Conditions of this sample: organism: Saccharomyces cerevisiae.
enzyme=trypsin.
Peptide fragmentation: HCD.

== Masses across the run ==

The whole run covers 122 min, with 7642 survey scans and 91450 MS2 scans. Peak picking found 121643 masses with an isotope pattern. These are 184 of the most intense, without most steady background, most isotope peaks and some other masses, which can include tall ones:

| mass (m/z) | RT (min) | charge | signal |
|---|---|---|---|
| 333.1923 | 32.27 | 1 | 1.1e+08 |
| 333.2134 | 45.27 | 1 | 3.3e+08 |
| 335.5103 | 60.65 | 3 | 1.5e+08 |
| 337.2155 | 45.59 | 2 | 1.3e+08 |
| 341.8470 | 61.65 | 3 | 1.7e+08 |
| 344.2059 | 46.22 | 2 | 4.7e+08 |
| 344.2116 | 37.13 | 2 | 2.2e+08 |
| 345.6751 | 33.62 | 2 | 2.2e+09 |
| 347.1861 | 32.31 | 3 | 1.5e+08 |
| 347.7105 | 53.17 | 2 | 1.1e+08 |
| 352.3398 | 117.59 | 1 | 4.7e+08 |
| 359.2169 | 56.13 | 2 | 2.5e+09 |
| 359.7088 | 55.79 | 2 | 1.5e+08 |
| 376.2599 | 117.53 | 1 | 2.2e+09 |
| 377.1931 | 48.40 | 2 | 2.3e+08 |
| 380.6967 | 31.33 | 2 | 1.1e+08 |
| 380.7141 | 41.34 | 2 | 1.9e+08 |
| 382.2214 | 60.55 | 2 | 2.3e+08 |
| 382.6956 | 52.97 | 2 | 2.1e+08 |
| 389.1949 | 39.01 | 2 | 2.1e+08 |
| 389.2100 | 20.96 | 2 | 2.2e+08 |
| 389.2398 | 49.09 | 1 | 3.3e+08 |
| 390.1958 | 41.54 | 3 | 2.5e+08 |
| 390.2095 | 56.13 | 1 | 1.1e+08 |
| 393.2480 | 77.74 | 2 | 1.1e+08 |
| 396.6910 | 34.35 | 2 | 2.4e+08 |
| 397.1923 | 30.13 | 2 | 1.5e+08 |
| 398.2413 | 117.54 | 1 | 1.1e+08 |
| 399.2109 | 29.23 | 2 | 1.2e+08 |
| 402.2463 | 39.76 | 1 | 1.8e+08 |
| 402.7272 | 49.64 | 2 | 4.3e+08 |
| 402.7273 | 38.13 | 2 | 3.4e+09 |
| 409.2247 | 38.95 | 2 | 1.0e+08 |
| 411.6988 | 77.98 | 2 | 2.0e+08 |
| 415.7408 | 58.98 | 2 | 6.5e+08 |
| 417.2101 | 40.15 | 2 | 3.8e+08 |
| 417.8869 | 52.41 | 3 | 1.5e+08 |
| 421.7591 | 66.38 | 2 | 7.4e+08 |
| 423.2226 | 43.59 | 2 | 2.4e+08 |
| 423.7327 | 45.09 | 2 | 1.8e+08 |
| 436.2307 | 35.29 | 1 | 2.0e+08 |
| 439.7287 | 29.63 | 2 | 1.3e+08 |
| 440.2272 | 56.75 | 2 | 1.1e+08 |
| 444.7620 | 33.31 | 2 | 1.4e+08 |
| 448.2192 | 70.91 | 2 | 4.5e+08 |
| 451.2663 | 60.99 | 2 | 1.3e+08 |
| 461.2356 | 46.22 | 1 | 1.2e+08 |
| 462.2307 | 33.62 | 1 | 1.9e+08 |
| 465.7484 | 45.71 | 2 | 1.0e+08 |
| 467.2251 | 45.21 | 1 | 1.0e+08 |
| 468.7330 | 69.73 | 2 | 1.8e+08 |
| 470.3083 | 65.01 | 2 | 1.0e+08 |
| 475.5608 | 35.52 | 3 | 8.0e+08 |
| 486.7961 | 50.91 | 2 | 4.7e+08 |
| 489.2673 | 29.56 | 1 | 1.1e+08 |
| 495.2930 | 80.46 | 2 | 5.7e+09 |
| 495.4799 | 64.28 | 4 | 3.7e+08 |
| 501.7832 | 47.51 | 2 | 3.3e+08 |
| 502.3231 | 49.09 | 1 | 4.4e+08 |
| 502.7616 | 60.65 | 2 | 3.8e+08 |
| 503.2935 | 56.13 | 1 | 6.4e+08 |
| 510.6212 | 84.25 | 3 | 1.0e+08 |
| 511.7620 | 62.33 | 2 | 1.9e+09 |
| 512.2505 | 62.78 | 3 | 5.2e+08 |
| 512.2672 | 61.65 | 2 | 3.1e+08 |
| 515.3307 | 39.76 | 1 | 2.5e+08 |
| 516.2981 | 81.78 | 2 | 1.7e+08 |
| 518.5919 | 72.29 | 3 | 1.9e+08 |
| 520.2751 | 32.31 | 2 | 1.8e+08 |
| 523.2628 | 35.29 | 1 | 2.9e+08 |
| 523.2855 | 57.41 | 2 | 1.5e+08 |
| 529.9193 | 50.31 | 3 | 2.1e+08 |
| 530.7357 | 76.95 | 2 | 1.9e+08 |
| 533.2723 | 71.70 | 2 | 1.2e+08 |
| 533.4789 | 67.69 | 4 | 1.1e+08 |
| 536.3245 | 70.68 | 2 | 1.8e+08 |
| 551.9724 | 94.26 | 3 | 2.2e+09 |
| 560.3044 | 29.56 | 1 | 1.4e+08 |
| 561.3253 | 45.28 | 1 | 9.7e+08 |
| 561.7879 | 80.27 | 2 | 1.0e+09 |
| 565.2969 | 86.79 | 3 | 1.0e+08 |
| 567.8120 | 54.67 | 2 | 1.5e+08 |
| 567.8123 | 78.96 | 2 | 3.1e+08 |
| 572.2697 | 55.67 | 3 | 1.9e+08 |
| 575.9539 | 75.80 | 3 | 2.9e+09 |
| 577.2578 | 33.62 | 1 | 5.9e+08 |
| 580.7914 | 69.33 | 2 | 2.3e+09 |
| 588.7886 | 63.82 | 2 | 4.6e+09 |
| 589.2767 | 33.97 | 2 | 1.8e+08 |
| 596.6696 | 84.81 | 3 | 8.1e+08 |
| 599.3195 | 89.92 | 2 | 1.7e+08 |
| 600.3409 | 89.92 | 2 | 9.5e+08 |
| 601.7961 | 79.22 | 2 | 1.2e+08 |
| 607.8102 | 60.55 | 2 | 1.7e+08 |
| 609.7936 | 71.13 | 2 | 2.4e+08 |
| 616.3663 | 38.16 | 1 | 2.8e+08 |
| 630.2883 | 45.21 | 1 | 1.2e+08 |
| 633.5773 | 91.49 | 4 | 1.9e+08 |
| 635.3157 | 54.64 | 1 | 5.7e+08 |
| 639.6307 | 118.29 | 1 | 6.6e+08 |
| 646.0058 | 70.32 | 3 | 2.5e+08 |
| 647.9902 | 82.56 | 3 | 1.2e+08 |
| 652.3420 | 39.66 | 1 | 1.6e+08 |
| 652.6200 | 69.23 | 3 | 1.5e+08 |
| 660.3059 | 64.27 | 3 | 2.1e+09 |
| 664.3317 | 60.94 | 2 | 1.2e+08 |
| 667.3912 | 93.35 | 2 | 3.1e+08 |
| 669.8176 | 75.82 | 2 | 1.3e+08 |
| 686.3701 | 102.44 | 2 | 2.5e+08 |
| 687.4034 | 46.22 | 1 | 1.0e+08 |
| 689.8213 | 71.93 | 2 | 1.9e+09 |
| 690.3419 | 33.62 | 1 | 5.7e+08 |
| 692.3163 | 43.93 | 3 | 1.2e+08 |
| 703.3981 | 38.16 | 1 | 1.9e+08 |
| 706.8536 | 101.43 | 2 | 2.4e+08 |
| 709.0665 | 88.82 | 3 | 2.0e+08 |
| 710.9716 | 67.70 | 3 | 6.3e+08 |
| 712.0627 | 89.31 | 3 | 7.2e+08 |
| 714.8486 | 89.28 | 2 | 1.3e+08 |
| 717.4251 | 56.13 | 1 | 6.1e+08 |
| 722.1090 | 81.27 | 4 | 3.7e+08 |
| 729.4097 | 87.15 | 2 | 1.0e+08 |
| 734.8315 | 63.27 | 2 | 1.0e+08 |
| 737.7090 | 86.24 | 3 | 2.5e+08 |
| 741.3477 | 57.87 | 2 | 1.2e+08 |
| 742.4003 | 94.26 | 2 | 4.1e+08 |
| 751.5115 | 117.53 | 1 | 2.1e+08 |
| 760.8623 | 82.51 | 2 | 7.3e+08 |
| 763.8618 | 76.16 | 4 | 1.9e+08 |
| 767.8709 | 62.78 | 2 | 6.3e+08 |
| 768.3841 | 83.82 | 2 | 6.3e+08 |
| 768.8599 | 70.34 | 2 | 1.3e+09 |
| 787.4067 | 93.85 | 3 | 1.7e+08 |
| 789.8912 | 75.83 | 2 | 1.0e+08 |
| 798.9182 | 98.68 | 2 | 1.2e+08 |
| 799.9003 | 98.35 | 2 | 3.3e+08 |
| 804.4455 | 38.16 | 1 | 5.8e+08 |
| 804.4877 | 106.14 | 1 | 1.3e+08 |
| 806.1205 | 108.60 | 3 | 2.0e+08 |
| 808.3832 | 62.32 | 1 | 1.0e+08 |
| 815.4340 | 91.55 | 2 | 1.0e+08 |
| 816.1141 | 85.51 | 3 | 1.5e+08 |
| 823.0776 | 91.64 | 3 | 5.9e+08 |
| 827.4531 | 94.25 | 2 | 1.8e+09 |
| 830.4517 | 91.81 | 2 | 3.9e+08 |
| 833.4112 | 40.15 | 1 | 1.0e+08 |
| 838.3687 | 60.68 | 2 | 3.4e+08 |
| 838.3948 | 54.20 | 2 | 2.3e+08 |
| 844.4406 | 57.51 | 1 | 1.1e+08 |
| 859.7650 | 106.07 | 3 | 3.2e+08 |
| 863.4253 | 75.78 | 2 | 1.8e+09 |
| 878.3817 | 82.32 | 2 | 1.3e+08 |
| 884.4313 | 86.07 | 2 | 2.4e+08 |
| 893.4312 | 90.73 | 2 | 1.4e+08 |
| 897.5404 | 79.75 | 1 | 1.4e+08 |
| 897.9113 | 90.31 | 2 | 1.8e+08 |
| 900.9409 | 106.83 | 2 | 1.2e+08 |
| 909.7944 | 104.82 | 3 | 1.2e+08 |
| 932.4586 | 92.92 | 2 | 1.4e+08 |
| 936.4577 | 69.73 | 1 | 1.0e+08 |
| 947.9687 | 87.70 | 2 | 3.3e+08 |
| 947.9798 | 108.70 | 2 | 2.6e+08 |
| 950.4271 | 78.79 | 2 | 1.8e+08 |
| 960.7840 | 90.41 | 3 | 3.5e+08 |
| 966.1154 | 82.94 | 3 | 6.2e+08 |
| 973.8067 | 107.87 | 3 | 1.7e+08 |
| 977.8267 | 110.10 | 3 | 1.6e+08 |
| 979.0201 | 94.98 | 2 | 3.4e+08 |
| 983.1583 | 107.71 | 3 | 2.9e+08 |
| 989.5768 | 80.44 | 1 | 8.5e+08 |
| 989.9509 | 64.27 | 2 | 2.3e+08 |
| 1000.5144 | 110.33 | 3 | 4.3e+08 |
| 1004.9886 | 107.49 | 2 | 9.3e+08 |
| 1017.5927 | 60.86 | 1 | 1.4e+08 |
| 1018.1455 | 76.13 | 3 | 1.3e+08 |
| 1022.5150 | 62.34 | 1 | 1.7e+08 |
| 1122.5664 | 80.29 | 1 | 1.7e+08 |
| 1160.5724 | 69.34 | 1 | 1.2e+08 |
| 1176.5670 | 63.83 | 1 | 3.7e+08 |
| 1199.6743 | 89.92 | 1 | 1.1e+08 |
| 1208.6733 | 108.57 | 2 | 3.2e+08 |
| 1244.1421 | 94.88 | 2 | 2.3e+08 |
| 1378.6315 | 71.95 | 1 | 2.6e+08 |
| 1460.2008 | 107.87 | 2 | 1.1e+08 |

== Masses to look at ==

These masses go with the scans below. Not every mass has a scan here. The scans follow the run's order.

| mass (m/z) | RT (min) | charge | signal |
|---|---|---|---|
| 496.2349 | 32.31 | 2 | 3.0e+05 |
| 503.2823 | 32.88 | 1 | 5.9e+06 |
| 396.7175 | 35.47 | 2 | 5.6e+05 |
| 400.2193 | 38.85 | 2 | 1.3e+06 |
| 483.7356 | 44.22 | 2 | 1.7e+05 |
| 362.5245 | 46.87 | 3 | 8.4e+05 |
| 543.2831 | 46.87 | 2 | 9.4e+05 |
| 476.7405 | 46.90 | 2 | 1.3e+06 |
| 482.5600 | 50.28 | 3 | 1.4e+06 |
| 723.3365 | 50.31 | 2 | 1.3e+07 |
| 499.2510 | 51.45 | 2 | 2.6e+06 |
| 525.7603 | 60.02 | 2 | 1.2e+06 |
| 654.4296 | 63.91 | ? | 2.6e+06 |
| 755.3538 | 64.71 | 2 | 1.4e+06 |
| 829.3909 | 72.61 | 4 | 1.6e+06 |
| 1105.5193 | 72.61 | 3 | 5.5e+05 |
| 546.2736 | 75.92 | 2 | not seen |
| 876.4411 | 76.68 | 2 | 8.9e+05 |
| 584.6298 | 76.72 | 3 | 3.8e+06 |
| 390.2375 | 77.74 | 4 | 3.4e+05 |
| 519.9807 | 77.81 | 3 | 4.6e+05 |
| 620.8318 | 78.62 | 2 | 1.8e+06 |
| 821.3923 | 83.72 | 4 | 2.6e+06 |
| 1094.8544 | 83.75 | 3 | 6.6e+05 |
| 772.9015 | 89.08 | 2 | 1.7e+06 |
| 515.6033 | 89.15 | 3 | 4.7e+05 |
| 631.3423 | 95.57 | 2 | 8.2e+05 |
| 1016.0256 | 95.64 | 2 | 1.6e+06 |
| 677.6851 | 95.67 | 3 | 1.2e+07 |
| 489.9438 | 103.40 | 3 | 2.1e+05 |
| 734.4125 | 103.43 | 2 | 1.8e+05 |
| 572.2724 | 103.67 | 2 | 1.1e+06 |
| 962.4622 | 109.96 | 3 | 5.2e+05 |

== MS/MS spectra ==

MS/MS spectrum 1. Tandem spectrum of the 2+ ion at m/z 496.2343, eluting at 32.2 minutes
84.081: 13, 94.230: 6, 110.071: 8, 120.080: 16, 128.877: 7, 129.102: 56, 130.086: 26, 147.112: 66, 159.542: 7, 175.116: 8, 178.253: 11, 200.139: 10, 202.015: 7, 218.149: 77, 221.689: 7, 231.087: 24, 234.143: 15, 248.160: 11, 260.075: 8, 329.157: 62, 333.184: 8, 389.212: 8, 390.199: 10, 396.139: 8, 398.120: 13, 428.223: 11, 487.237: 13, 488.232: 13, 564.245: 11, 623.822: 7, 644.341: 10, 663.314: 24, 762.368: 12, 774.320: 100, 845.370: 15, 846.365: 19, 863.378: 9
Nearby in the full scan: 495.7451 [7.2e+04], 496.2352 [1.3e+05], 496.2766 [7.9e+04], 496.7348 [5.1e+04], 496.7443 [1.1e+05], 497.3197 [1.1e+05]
What each peak is: 147.112 is y1 +K; 218.149 is y2 +A; 390.199 is y4 +GD; 564.245 is y5 +C[+71.0371]; 663.314 is y6 +V; 329.157 is b3 +RGN[+0.9840]; 428.223 is b4 +V; 774.320 is b7 +C[+71.0371]GD; 129.102 is y1-H2O; 130.086 is y1-NH3; 200.139 is y2-H2O; 84.081 is immonium K-NH3
Peptide: RGN[+0.9840]VC[+71.0371]GDAK, probable, 85%

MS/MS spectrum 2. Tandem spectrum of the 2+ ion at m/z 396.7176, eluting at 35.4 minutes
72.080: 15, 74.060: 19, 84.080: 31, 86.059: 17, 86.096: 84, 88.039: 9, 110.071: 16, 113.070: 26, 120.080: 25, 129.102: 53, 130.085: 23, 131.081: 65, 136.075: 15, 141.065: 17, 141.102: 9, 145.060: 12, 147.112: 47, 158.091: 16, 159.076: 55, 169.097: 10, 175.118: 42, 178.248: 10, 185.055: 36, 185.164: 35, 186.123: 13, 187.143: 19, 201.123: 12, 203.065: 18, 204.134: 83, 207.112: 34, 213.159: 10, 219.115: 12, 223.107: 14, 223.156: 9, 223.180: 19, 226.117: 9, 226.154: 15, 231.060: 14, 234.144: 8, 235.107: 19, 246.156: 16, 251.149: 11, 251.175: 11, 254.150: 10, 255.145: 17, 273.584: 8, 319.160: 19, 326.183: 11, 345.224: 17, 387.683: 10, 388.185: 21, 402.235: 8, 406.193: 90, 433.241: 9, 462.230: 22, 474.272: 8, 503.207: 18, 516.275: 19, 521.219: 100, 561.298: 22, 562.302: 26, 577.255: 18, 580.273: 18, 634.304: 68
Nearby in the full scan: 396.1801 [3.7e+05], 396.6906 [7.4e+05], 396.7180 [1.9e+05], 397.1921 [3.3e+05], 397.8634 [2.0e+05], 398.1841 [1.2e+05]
What each peak is: 147.112 is y1 +K; 433.241 is y4 +ATN; 580.273 is y5 +M[Oxidation]; 213.159 is b2 +VI; 129.102 is y1-H2O; 130.085 is y1-NH3; 516.275 is y5-CH4SO; 185.164 is a2; 72.080 is immonium V; 74.060 is immonium T; 84.080 is immonium K-NH3; 86.096 is immonium L/I
Peptide: VIM[Oxidation]ATNK, probable, 90%

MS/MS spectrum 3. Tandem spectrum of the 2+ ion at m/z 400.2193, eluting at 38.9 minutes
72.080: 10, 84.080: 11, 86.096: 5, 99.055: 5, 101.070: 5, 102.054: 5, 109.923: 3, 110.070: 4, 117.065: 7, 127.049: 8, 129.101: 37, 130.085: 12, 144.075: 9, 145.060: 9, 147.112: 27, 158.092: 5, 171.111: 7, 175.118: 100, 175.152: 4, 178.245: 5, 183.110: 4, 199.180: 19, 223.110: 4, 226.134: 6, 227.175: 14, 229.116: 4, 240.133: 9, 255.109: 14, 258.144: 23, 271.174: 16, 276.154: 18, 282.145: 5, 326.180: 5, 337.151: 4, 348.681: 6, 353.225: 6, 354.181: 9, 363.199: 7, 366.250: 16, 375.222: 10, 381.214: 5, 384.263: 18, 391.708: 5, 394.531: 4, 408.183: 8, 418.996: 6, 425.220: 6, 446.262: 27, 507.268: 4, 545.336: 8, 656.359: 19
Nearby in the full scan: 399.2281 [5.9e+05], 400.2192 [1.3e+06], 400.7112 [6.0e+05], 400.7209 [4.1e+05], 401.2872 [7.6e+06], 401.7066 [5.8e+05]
What each peak is: 147.112 is y1 +K; 276.154 is y2 +E; 375.222 is y3 +V; 446.262 is y4 +A; 545.336 is y5 +V; 127.049 is b2 +GS[Dehydrated]; 255.109 is b3 +Q; 354.181 is b4 +V; 425.220 is b5 +A; 129.101 is y1-H2O; 130.085 is y1-NH3; 258.144 is y2-H2O; 656.359 is y6-NH3; 363.199 is y7-NH3(2+); 337.151 is b4-NH3; 408.183 is b5-NH3; 99.055 is a2; 326.180 is a4; 391.708 is parent-NH3(2+); 72.080 is immonium V; 84.080 is immonium K-NH3; 101.070 is immonium Q; 102.054 is immonium E
Peptide: GS[Dehydrated]QVAVEK, probable, 85%

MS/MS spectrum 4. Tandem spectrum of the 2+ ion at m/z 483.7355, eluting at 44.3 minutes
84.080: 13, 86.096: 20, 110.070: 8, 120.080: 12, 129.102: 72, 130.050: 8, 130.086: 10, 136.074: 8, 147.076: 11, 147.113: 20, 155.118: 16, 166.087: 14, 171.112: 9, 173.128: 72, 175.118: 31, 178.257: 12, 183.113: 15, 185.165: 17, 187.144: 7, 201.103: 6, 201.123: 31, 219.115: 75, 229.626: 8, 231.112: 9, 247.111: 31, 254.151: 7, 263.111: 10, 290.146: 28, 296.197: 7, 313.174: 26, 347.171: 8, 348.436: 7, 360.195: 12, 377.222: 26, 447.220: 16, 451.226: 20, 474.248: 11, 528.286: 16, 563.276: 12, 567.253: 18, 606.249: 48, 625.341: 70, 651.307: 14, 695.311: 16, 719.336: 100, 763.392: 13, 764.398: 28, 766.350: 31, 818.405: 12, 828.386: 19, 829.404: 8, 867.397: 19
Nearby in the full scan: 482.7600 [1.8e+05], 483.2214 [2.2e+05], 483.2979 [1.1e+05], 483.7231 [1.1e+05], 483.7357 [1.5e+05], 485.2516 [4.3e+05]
What each peak is: 175.118 is y1 +R; 290.146 is y2 +D; 567.253 is y4 +NY; 695.311 is y5 +Q; 766.350 is y6 +A; 867.397 is y7 +T; 201.123 is b2 +VT; 183.113 is b2-H2O; 254.151 is b3-H2O; 173.128 is a2; 136.074 is immonium Y
Peptide: VTAQNYDR, confident, 99%
Likely interfering peptide: M[Oxidation]VLSNDDR/2 at m/z 483.22, with 247.111 is b2; 360.195 is b3; 606.249 is y5; 719.336 is y6; 818.405 is y7

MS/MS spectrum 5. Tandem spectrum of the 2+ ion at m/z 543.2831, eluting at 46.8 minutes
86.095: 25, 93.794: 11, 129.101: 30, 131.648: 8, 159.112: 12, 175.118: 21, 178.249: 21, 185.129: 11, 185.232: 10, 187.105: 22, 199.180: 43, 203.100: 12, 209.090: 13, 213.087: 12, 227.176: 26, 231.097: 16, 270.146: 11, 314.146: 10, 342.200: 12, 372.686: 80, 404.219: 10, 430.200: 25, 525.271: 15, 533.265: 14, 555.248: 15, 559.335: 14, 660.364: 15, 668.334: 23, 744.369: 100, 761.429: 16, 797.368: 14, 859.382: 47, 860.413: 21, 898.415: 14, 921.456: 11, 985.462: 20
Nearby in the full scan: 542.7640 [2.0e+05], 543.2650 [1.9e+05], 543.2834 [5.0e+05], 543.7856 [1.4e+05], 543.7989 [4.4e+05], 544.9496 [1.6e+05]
What each peak is: 175.118 is y1 +R; 533.265 is y4 +DKD; 744.369 is y6 +PN; 372.686 is y6(2+); 859.382 is y7 +D; 430.200 is y7(2+); 227.176 is b2 +LL; 342.200 is b3 +D; 668.334 is b6 +PND; 199.180 is a2; 213.087 is int. DP; 86.095 is immonium L/I
Peptide: LLDPNDKDR, confident, 98%

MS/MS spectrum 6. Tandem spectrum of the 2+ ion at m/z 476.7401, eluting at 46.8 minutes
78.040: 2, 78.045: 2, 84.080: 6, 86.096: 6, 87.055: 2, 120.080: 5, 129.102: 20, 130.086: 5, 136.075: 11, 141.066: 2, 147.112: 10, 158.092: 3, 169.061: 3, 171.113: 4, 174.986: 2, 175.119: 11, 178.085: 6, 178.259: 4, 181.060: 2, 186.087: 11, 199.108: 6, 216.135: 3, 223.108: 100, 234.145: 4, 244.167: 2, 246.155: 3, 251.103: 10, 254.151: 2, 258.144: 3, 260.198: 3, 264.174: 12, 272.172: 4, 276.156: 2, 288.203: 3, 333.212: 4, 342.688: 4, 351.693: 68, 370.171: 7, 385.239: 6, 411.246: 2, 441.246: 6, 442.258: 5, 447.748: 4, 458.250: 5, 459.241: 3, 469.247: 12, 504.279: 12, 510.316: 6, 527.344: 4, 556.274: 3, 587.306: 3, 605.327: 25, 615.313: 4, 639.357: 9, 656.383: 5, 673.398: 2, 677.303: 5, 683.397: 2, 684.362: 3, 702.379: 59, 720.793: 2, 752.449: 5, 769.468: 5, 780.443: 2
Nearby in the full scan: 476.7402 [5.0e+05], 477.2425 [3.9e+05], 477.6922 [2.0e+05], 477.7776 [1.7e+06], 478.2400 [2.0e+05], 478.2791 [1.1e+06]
What each peak is: 147.112 is y1 +K; 234.145 is y2 +S; 333.212 is y3 +V; 504.279 is y5 +GN; 605.327 is y6 +T; 702.379 is y7 +P; 351.693 is y7(2+); 251.103 is b2 +SY; 129.102 is y1-H2O; 130.086 is y1-NH3; 216.135 is y2-H2O; 684.362 is y7-H2O; 342.688 is y7-H2O(2+); 223.108 is a2; 171.113 is int. PT-CO; 199.108 is int. PT; 370.171 is int. PTGN; 556.274 is int. PTGNVS; 84.080 is immonium K-NH3; 87.055 is immonium N; 136.075 is immonium Y
Peptide: SYPTGNVSK, confident, 99%

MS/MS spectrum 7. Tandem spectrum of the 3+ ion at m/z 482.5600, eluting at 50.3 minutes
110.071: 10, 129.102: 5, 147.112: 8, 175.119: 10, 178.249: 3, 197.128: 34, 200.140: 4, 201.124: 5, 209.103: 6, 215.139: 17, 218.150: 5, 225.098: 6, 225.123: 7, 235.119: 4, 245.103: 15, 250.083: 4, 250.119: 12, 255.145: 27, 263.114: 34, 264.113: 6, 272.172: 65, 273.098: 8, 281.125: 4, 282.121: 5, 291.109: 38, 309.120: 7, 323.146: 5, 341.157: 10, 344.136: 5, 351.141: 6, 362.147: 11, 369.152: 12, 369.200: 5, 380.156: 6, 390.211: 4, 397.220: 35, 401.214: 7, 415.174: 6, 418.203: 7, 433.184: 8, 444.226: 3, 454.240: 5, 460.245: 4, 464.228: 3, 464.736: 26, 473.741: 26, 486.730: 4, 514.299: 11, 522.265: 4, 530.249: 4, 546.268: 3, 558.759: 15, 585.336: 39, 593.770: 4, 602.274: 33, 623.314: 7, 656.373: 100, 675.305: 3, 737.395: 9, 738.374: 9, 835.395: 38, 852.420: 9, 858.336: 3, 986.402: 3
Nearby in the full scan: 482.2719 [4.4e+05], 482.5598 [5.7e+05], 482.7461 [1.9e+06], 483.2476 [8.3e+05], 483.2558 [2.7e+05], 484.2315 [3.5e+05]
What each peak is: 147.112 is y1 +K; 218.150 is y2 +A; 460.245 is y4 +NQ; 623.314 is y5 +Y; 835.395 is y7 +PD; 418.203 is y7(2+); 486.730 is y8(2+) +H; 530.249 is y9(2+) +S; 558.759 is y10(2+) +G; 602.274 is y11(2+) +S; 129.102 is y1-H2O; 200.140 is y2-H2O; 201.124 is y2-NH3; 593.770 is y11-NH3(2+); 225.123 is b2-H2O; 215.139 is a2; 282.121 is int. GSH; 369.152 is int. SGSH; 110.071 is immonium H
Peptide: ELSGSHPDYNQAK, confident, 99%

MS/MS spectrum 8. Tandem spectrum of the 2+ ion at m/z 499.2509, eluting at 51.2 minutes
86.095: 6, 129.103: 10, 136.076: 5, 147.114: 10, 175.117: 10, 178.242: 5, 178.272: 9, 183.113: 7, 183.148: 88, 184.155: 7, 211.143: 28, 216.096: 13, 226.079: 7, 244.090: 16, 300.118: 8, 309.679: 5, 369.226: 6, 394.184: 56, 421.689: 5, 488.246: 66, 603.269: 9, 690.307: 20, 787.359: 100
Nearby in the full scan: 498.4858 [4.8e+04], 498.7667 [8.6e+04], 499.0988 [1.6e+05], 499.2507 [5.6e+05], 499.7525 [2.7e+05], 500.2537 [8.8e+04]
What each peak is: 175.117 is y1 +R; 488.246 is y4 +PSE; 603.269 is y5 +D; 690.307 is y6 +S; 787.359 is y7 +P; 394.184 is y7(2+); 211.143 is b2 +PI; 183.148 is a2; 300.118 is int. PSD; 86.095 is immonium L/I
Peptide: PIPSDPSER, confident, 99%

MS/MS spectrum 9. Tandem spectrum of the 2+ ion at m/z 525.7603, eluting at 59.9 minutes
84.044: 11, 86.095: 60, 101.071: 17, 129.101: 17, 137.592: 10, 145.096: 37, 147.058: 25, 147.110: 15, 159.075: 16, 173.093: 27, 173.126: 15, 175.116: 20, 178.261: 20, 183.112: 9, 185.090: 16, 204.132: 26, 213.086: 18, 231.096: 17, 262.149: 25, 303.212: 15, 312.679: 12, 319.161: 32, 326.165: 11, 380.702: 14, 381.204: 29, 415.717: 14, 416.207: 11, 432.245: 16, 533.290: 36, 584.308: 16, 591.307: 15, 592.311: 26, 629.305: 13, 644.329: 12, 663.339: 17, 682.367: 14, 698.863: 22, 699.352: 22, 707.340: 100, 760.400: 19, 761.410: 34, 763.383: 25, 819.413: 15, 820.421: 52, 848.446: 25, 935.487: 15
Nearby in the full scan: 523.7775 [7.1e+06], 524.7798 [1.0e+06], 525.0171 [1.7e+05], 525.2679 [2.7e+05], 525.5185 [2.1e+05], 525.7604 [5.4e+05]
What each peak is: 204.132 is y2 +GK; 319.161 is y3 +D; 432.245 is y4 +I; 533.290 is y5 +T; 707.340 is y6 +C[+71.0371]; 820.421 is y7 +I; 231.096 is b2 +ET; 129.101 is y1-H2O; 213.086 is b2-H2O; 326.165 is b3-H2O; 84.044 is immonium E-H2O; 86.095 is immonium L/I
Peptide: ETIC[+71.0371]TIDGK, probable, 90%

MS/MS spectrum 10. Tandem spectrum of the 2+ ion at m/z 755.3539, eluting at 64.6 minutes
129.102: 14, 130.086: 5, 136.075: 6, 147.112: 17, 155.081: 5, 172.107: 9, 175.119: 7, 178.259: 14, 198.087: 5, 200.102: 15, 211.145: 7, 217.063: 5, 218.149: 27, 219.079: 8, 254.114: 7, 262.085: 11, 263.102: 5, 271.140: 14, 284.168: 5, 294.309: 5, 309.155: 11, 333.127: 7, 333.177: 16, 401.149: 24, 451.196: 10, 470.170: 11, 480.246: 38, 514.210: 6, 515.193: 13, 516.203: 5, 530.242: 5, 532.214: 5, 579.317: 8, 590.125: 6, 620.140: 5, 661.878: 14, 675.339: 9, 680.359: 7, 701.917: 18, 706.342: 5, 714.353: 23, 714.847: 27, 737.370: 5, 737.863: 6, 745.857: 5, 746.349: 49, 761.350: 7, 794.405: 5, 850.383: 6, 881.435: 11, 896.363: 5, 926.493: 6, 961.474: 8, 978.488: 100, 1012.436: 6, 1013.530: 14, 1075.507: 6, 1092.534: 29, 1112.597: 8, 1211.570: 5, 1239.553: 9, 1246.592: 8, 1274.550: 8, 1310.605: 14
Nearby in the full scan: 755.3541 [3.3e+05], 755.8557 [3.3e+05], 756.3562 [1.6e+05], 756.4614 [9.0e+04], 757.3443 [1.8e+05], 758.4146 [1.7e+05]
What each peak is: 147.112 is y1 +K; 218.149 is y2 +A; 333.177 is y3 +D; 480.246 is y4 +F; 579.317 is y5 +V; 680.359 is y6 +T; 794.405 is y7 +N; 881.435 is y8 +S; 978.488 is y9 +P; 1092.534 is y10 +N; 1239.553 is y11 +M[Oxidation]; 1310.605 is y12 +A; 200.102 is b2 +QA; 271.140 is b3 +A; 532.214 is b5 +M[Oxidation]N; 129.102 is y1-H2O; 130.086 is y1-NH3; 961.474 is y9-NH3; 1075.507 is y10-NH3; 254.114 is b3-NH3; 401.149 is b4-NH3; 514.210 is b5-H2O; 515.193 is b5-NH3; 1012.436 is b10-H2O; 1274.550 is b12-H2O; 172.107 is a2; 746.349 is parent-H2O(2+); 219.079 is int. AM[Oxidation]; 262.085 is int. M[Oxidation]N; 263.102 is int. FD
Peptide: QAAM[Oxidation]NPSNTVFDAK, confident, 99%

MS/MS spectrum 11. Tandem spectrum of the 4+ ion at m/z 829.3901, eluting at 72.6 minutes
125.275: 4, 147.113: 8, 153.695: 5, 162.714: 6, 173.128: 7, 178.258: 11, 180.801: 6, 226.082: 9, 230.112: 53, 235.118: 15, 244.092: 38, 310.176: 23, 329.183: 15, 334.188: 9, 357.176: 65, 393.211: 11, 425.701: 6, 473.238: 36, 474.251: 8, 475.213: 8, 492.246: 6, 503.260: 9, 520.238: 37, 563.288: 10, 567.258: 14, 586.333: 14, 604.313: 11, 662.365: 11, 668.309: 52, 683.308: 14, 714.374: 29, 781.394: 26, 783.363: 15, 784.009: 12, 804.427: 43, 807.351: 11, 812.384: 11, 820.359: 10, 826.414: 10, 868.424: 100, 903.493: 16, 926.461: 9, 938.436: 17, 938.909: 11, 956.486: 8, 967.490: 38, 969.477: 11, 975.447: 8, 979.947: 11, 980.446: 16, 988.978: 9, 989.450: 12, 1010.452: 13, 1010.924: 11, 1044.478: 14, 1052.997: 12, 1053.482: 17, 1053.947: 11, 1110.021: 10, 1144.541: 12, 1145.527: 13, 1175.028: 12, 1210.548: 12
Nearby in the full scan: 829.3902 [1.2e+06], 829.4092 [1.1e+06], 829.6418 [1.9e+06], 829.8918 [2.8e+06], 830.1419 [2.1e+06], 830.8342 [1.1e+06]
What each peak is: 147.113 is y1 +K; 393.211 is y3 +M[+15.9949]V; 567.258 is y4 +C[+71.0371]; 668.309 is y5 +T; 781.394 is y6 +I; 868.424 is y7 +S; 967.490 is y8 +V; 230.112 is b2 +TQ; 329.183 is b3 +V; 563.288 is b5 +PH; 662.365 is b6 +V; 926.461 is b8 +YT; 1144.541 is b10 +MS; 938.436 is b16(2+); 988.978 is b17(2+) +T; 1052.997 is b18(2+) +Q; 1110.021 is b19(2+) +N; 783.363 is b20(3+) +E; 604.313 is y5-CH4SO; 804.427 is y7-CH4SO; 903.493 is y8-CH4SO; 979.947 is b17-H2O(2+); 980.446 is b17-NH3(2+); 1044.478 is b18-NH3(2+); 226.082 is int. NE-H2O; 235.118 is int. PH; 244.092 is int. NE; 334.188 is int. VPH
Peptide: TQVPHVYTMSPTKEEM[+15.9949]TQNEVSITC[+71.0371]M[+15.9949]VK, probable, 85%; alternatively TQVPHVYTM[+15.9949]SPTKEEMTQNEVSITC[+71.0371]M[+15.9949]VK, unlikely, 5%
These differ only in where the modification sits.

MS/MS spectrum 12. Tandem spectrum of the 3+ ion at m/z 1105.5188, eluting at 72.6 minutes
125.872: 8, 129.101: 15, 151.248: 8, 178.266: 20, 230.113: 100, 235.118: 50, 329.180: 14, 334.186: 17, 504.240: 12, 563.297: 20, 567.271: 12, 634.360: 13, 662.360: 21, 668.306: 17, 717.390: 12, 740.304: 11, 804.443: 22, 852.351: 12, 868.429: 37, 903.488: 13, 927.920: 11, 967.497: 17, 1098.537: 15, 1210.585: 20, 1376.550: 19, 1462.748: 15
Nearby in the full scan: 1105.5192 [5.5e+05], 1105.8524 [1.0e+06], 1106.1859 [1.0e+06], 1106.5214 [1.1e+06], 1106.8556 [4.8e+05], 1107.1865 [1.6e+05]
What each peak is: 567.271 is y4; 668.306 is y5 +T; 868.429 is y7 +SI; 967.497 is y8 +V; 1210.585 is y10 +NE; 230.113 is b2 +TQ; 329.180 is b3 +V; 563.297 is b5 +PH; 662.360 is b6 +V; 129.101 is y1-H2O; 235.118 is int. PH; 334.186 is int. VPH
Peptide: TQVPHVYTM[+15.9949]SPTKEEMTQNEVSITC[+71.0371]M[+15.9949]VK, possible, 45%; alternatively TQVPHVYTMSPTKEEM[+15.9949]TQNEVSITC[+71.0371]M[+15.9949]VK, possible, 40%
These differ only in where the modification sits.

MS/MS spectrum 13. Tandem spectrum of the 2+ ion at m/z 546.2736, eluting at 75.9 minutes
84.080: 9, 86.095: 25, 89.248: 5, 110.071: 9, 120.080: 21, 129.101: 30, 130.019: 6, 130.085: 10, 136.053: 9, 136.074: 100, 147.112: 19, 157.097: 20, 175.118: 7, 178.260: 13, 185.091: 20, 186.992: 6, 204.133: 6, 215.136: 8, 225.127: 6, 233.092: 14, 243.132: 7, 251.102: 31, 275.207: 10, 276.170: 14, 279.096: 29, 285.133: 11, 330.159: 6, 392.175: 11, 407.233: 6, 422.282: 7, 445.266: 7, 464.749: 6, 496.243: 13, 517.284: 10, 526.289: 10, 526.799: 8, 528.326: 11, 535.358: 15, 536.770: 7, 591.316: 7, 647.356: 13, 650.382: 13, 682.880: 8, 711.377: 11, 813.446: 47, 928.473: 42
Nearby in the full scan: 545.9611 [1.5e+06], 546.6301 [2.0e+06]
What each peak is: 147.112 is y1 +K; 275.207 is y2 +K; 535.358 is y4 +LF; 650.382 is y5 +D; 813.446 is y6 +Y; 407.233 is y6(2+); 928.473 is y7 +D; 279.096 is b2 +YD; 129.101 is y1-H2O; 130.085 is y1-NH3; 251.102 is a2; 276.170 is int. FK; 84.080 is immonium K-NH3; 86.095 is immonium L/I; 120.080 is immonium F; 136.074 is immonium Y
Peptide: YDYDLFKK, confident, 99%

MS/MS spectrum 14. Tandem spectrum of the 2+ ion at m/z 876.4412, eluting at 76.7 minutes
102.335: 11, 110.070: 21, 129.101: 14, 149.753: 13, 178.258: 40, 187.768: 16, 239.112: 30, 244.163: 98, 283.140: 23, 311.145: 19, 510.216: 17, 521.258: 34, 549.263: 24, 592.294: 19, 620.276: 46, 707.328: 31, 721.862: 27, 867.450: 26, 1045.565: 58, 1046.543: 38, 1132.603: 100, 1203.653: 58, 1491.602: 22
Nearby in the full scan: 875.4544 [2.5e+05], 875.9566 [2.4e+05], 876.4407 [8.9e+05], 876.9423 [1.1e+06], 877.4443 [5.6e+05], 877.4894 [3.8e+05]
What each peak is: 244.163 is y2 +PK; 1045.565 is y10; 1132.603 is y11 +S; 1203.653 is y12 +A; 311.145 is b2 +YF; 620.276 is b5 +THA; 707.328 is b6 +S; 283.140 is a2; 592.294 is a5; 867.450 is parent-H2O(2+); 110.070 is immonium H
Peptide: YFTHASPTLFNAGTPK, probable, 90%

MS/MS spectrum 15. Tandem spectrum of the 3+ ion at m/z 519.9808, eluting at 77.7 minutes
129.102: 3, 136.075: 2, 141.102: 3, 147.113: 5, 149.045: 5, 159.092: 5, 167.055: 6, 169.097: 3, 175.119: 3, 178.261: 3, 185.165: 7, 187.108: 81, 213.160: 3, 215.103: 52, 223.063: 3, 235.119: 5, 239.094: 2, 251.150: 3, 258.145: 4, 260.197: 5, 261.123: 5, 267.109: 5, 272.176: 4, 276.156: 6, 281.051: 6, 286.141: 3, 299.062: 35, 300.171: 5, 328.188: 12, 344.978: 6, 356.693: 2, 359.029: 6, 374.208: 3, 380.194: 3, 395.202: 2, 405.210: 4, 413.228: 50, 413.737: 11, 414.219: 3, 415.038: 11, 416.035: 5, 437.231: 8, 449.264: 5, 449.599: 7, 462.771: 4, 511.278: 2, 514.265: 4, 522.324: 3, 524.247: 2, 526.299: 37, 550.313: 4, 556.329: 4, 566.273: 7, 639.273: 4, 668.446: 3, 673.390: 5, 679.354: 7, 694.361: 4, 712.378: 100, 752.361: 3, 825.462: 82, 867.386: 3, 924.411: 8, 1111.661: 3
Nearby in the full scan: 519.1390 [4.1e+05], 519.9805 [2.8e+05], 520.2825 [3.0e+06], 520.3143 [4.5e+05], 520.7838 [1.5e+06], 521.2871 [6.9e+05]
What each peak is: 175.119 is y1 +R; 668.446 is y6; 1111.661 is y9 +WEK; 556.329 is y9(2+); 673.390 is y11(2+) +PH; 449.264 is y11(3+); 213.160 is b2 +LV; 437.231 is b7-NH3(2+); 185.165 is a2; 159.092 is immonium W; 449.599 is y11(3+)+i
Peptide: LVPHWEKPIIIGR, probable, 85%

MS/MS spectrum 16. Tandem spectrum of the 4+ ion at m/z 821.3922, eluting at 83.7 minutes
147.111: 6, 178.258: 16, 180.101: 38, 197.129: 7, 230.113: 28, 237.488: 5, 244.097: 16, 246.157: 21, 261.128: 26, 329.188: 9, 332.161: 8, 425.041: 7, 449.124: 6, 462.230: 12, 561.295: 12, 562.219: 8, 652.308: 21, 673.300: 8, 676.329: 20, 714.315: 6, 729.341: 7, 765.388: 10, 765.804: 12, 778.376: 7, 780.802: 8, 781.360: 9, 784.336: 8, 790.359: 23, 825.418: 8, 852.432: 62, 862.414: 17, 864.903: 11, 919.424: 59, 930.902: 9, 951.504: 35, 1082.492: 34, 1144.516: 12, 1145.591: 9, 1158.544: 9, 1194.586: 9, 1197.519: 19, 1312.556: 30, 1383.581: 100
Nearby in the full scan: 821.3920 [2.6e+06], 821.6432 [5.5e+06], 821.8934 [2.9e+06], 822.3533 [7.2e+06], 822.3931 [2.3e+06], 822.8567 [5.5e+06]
Against scan 11, this peptide measures about 31.99 Da lighter. Shared peaks include scan 11's b2, b3 and y1.
What each peak is: 147.111 is y1 +K; 652.308 is y5; 765.388 is y6 +I; 852.432 is y7 +S; 951.504 is y8 +V; 1194.586 is y10 +NE; 230.113 is b2 +TQ; 329.188 is b3 +V; 825.418 is b7; 864.903 is b15(2+)
Peptide: TQVPHVYTMSPTKEEMTQNEVSITC[+71.0371]MVK, probable, 90%

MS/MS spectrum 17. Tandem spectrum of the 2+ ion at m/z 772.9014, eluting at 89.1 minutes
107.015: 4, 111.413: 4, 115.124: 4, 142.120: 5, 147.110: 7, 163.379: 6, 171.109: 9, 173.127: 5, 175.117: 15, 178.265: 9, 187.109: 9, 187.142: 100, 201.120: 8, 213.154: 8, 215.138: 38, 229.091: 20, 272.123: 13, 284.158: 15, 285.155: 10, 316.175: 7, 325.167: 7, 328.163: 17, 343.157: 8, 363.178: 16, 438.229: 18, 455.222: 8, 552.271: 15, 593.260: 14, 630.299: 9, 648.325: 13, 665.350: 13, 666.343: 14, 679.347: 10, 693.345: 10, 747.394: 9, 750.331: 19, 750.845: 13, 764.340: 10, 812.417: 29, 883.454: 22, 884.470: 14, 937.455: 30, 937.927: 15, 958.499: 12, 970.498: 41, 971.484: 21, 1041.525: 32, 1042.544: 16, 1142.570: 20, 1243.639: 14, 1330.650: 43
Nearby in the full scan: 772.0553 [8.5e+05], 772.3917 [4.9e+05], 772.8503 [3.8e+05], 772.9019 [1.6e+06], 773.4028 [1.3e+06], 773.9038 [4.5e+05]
What each peak is: 147.110 is y1 +K; 438.229 is y3 +YQ; 552.271 is y4 +N; 665.350 is y5 +L; 812.417 is y6 +F; 883.454 is y7 +A; 970.498 is y8 +S; 1041.525 is y9 +A; 1142.570 is y10 +T; 1243.639 is y11 +T; 1330.650 is y12 +S; 215.138 is b2 +TL; 648.325 is y5-NH3; 284.158 is b3-H2O; 187.142 is a2; 173.127 is int. LS-CO; 201.120 is int. LS
Peptide: TLSTTASAFLNYQK, confident, 99%

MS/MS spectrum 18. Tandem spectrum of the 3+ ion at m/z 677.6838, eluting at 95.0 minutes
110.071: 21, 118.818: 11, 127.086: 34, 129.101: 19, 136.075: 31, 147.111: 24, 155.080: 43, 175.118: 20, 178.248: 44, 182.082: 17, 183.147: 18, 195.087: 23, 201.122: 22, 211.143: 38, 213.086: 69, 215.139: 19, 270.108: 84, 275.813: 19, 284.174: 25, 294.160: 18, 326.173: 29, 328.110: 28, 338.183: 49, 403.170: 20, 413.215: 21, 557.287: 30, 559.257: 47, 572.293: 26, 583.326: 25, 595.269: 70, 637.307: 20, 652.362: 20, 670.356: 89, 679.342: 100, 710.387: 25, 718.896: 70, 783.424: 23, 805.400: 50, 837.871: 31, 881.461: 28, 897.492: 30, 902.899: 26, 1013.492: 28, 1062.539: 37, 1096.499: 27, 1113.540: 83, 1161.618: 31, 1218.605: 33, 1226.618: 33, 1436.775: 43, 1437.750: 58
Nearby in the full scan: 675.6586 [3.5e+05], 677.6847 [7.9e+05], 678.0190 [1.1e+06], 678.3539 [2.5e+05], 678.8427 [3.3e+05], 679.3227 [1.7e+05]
What each peak is: 147.111 is y1 +K; 284.174 is y2 +H; 413.215 is y3 +E; 583.326 is y5 +GI; 670.356 is y6 +S; 783.424 is y7 +L; 897.492 is y8 +N; 1113.540 is y10 +TD; 557.287 is y10(2+); 1226.618 is y11 +I; 1436.775 is y13 +PL; 718.896 is y13(2+); 881.461 is y16(2+) +PDI; 155.080 is b2 +GP; 270.108 is b3 +D; 595.269 is b6 +PDI; 805.400 is b8 +PL; 129.101 is y1-H2O; 710.387 is y13-NH3(2+); 127.086 is a2; 183.147 is int. IP-CO; 201.122 is int. LS; 211.143 is int. IP; 213.086 is int. PD; 215.139 is int. IT; 326.173 is int. PDI; 110.071 is immonium H
Peptide: GPDPDIPLITDNLSGIEHK, confident, 99%

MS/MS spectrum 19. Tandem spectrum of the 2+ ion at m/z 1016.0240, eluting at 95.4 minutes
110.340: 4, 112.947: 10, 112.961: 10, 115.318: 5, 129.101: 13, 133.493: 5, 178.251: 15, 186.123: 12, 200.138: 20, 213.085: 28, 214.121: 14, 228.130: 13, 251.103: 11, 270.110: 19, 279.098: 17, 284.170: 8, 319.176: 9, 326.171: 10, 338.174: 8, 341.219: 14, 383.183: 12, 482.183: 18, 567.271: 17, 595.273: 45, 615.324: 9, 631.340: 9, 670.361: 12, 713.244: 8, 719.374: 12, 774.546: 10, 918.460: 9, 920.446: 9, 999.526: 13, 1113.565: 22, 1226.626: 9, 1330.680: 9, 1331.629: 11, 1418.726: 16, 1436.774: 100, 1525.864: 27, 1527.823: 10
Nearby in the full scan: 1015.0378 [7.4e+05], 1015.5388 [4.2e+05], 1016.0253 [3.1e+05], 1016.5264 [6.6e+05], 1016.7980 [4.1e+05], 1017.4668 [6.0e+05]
Same neutral mass as scan 18, at another charge and at about the same time. Shared peaks include that scan's b3, b6, y2, y6, y10, y11 and y13.
What each peak is: 284.170 is y2 +HK; 670.361 is y6; 1113.565 is y10; 1226.626 is y11 +I; 1436.774 is y13 +PL; 270.110 is b3 +GPD; 482.183 is b5 +PD; 595.273 is b6 +I; 129.101 is y1-H2O; 326.171 is int. PDI
Peptide: GPDPDIPLITDNLSGIEHK, probable, 90%

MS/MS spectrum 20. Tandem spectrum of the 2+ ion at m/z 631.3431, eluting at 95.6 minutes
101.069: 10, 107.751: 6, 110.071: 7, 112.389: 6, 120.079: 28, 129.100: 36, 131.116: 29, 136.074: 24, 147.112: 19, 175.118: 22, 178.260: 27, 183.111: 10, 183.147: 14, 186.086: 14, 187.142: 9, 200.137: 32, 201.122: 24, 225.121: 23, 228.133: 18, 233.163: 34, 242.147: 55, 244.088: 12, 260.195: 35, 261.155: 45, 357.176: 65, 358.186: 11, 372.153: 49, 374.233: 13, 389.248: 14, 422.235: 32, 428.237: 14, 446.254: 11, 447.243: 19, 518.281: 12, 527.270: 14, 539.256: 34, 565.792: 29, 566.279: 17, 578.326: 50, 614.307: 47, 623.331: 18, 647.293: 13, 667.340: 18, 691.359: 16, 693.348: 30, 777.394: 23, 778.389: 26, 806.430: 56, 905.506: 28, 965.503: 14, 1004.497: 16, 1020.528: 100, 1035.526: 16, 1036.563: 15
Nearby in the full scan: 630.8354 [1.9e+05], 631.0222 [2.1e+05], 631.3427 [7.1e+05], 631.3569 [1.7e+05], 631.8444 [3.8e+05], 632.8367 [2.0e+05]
What each peak is: 147.112 is y1 +K; 261.155 is y2 +N; 374.233 is y3 +I; 578.326 is y5 +GF; 693.348 is y6 +D; 806.430 is y7 +L; 905.506 is y8 +V; 1020.528 is y9 +D; 242.147 is b2 +LQ; 357.176 is b3 +D; 129.100 is y1-H2O; 565.792 is y10-H2O(2+); 566.279 is y10-NH3(2+); 225.121 is b2-NH3; 667.340 is b6-NH3; 200.137 is int. IN-CO; 228.133 is int. IN; 101.069 is immonium Q; 120.079 is immonium F
Peptide: LQDVLDGFINK, confident, 99%

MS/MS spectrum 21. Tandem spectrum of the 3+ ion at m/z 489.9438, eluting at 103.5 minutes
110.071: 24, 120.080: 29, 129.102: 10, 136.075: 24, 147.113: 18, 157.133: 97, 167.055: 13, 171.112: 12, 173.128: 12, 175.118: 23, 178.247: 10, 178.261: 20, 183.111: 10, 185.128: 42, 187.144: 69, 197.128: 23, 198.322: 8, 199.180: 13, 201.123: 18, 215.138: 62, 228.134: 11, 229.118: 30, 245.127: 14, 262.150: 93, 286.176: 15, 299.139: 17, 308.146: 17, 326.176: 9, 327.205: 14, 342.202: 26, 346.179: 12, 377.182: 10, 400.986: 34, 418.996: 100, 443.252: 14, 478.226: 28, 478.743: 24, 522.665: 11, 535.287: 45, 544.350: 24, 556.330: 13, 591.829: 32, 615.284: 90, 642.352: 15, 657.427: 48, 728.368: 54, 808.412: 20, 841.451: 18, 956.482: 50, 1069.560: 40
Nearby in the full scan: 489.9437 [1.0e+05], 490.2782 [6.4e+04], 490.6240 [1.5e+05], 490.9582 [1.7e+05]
What each peak is: 175.118 is y1 +R; 262.150 is y2 +S; 377.182 is y3 +D; 478.226 is y4 +T; 615.284 is y5 +H; 308.146 is y5(2+); 728.368 is y6 +I; 841.451 is y7 +L; 956.482 is y8 +D; 478.743 is y8(2+); 1069.560 is y9 +L; 535.287 is y9(2+); 591.829 is y10(2+) +L; 642.352 is y11(2+) +T; 185.128 is b2 +AL; 286.176 is b3 +T; 245.127 is y2-NH3; 299.139 is y5-H2O(2+); 157.133 is a2; 187.144 is int. LT-CO; 197.128 is int. LT-H2O; 201.123 is int. LD-CO; 215.138 is int. LT; 229.118 is int. LD; 342.202 is int. LLD; 443.252 is int. TLLD; 110.071 is immonium H
Peptide: ALTLLDLIHTDSR, confident, 99%

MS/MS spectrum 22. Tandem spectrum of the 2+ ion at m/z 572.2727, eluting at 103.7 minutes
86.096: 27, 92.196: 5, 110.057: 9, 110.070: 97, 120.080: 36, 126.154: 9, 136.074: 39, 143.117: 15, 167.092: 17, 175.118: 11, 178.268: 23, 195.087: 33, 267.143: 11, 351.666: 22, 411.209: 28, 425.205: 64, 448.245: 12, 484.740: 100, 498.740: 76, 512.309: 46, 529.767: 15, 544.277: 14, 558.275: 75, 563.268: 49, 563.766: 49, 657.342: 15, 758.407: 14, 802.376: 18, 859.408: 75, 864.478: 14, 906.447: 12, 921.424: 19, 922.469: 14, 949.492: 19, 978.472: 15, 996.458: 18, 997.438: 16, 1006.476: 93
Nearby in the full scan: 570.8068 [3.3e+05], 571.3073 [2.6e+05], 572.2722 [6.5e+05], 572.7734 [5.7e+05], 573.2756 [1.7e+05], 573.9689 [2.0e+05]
What each peak is: none made
Peptide: unassigned

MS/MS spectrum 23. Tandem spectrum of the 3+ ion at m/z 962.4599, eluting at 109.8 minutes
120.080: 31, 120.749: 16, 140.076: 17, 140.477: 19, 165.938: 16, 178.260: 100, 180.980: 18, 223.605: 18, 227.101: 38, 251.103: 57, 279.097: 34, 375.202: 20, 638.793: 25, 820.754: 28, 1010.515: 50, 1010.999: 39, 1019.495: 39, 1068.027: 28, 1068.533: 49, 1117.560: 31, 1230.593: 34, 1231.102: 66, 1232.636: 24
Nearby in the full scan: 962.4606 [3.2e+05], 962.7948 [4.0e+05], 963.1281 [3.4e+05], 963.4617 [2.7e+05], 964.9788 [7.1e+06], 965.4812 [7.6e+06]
What each peak is: none made
Peptide: unassigned

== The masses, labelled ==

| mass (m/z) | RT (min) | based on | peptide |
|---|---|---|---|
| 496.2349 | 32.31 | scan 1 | RGN[+0.9840]VC[+71.0371]GDAK |
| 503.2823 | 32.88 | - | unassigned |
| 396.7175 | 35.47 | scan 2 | VIM[Oxidation]ATNK |
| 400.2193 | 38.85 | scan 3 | GS[Dehydrated]QVAVEK |
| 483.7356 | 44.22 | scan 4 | VTAQNYDR |
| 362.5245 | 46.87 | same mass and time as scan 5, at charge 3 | LLDPNDKDR |
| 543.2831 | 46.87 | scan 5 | LLDPNDKDR |
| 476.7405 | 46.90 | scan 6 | SYPTGNVSK |
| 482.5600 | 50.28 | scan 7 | ELSGSHPDYNQAK |
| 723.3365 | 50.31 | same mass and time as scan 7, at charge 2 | ELSGSHPDYNQAK |
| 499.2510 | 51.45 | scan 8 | PIPSDPSER |
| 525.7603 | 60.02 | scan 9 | ETIC[+71.0371]TIDGK |
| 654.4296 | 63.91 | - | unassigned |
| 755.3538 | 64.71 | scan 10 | QAAM[Oxidation]NPSNTVFDAK |
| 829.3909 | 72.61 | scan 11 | TQVPHVYTMSPTKEEM[+15.9949]TQNEVSITC[+71.0371]M[+15.9949]VK (site uncertain) |
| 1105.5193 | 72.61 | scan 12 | TQVPHVYTM[+15.9949]SPTKEEMTQNEVSITC[+71.0371]M[+15.9949]VK (site uncertain) |
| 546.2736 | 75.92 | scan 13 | YDYDLFKK |
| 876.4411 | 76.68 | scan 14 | YFTHASPTLFNAGTPK |
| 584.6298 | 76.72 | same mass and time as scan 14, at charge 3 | YFTHASPTLFNAGTPK |
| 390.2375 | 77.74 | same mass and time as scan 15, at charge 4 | LVPHWEKPIIIGR |
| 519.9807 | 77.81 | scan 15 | LVPHWEKPIIIGR |
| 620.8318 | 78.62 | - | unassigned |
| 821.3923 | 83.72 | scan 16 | TQVPHVYTMSPTKEEMTQNEVSITC[+71.0371]MVK |
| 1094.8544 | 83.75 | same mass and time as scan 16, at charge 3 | TQVPHVYTMSPTKEEMTQNEVSITC[+71.0371]MVK |
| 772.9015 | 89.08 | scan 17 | TLSTTASAFLNYQK |
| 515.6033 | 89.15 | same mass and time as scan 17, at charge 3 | TLSTTASAFLNYQK |
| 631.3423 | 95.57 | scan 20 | LQDVLDGFINK |
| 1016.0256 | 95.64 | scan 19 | GPDPDIPLITDNLSGIEHK |
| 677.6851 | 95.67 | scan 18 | GPDPDIPLITDNLSGIEHK |
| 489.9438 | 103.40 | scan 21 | ALTLLDLIHTDSR |
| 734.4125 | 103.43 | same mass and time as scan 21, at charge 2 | ALTLLDLIHTDSR |
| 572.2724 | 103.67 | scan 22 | unassigned |
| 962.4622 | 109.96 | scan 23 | unassigned |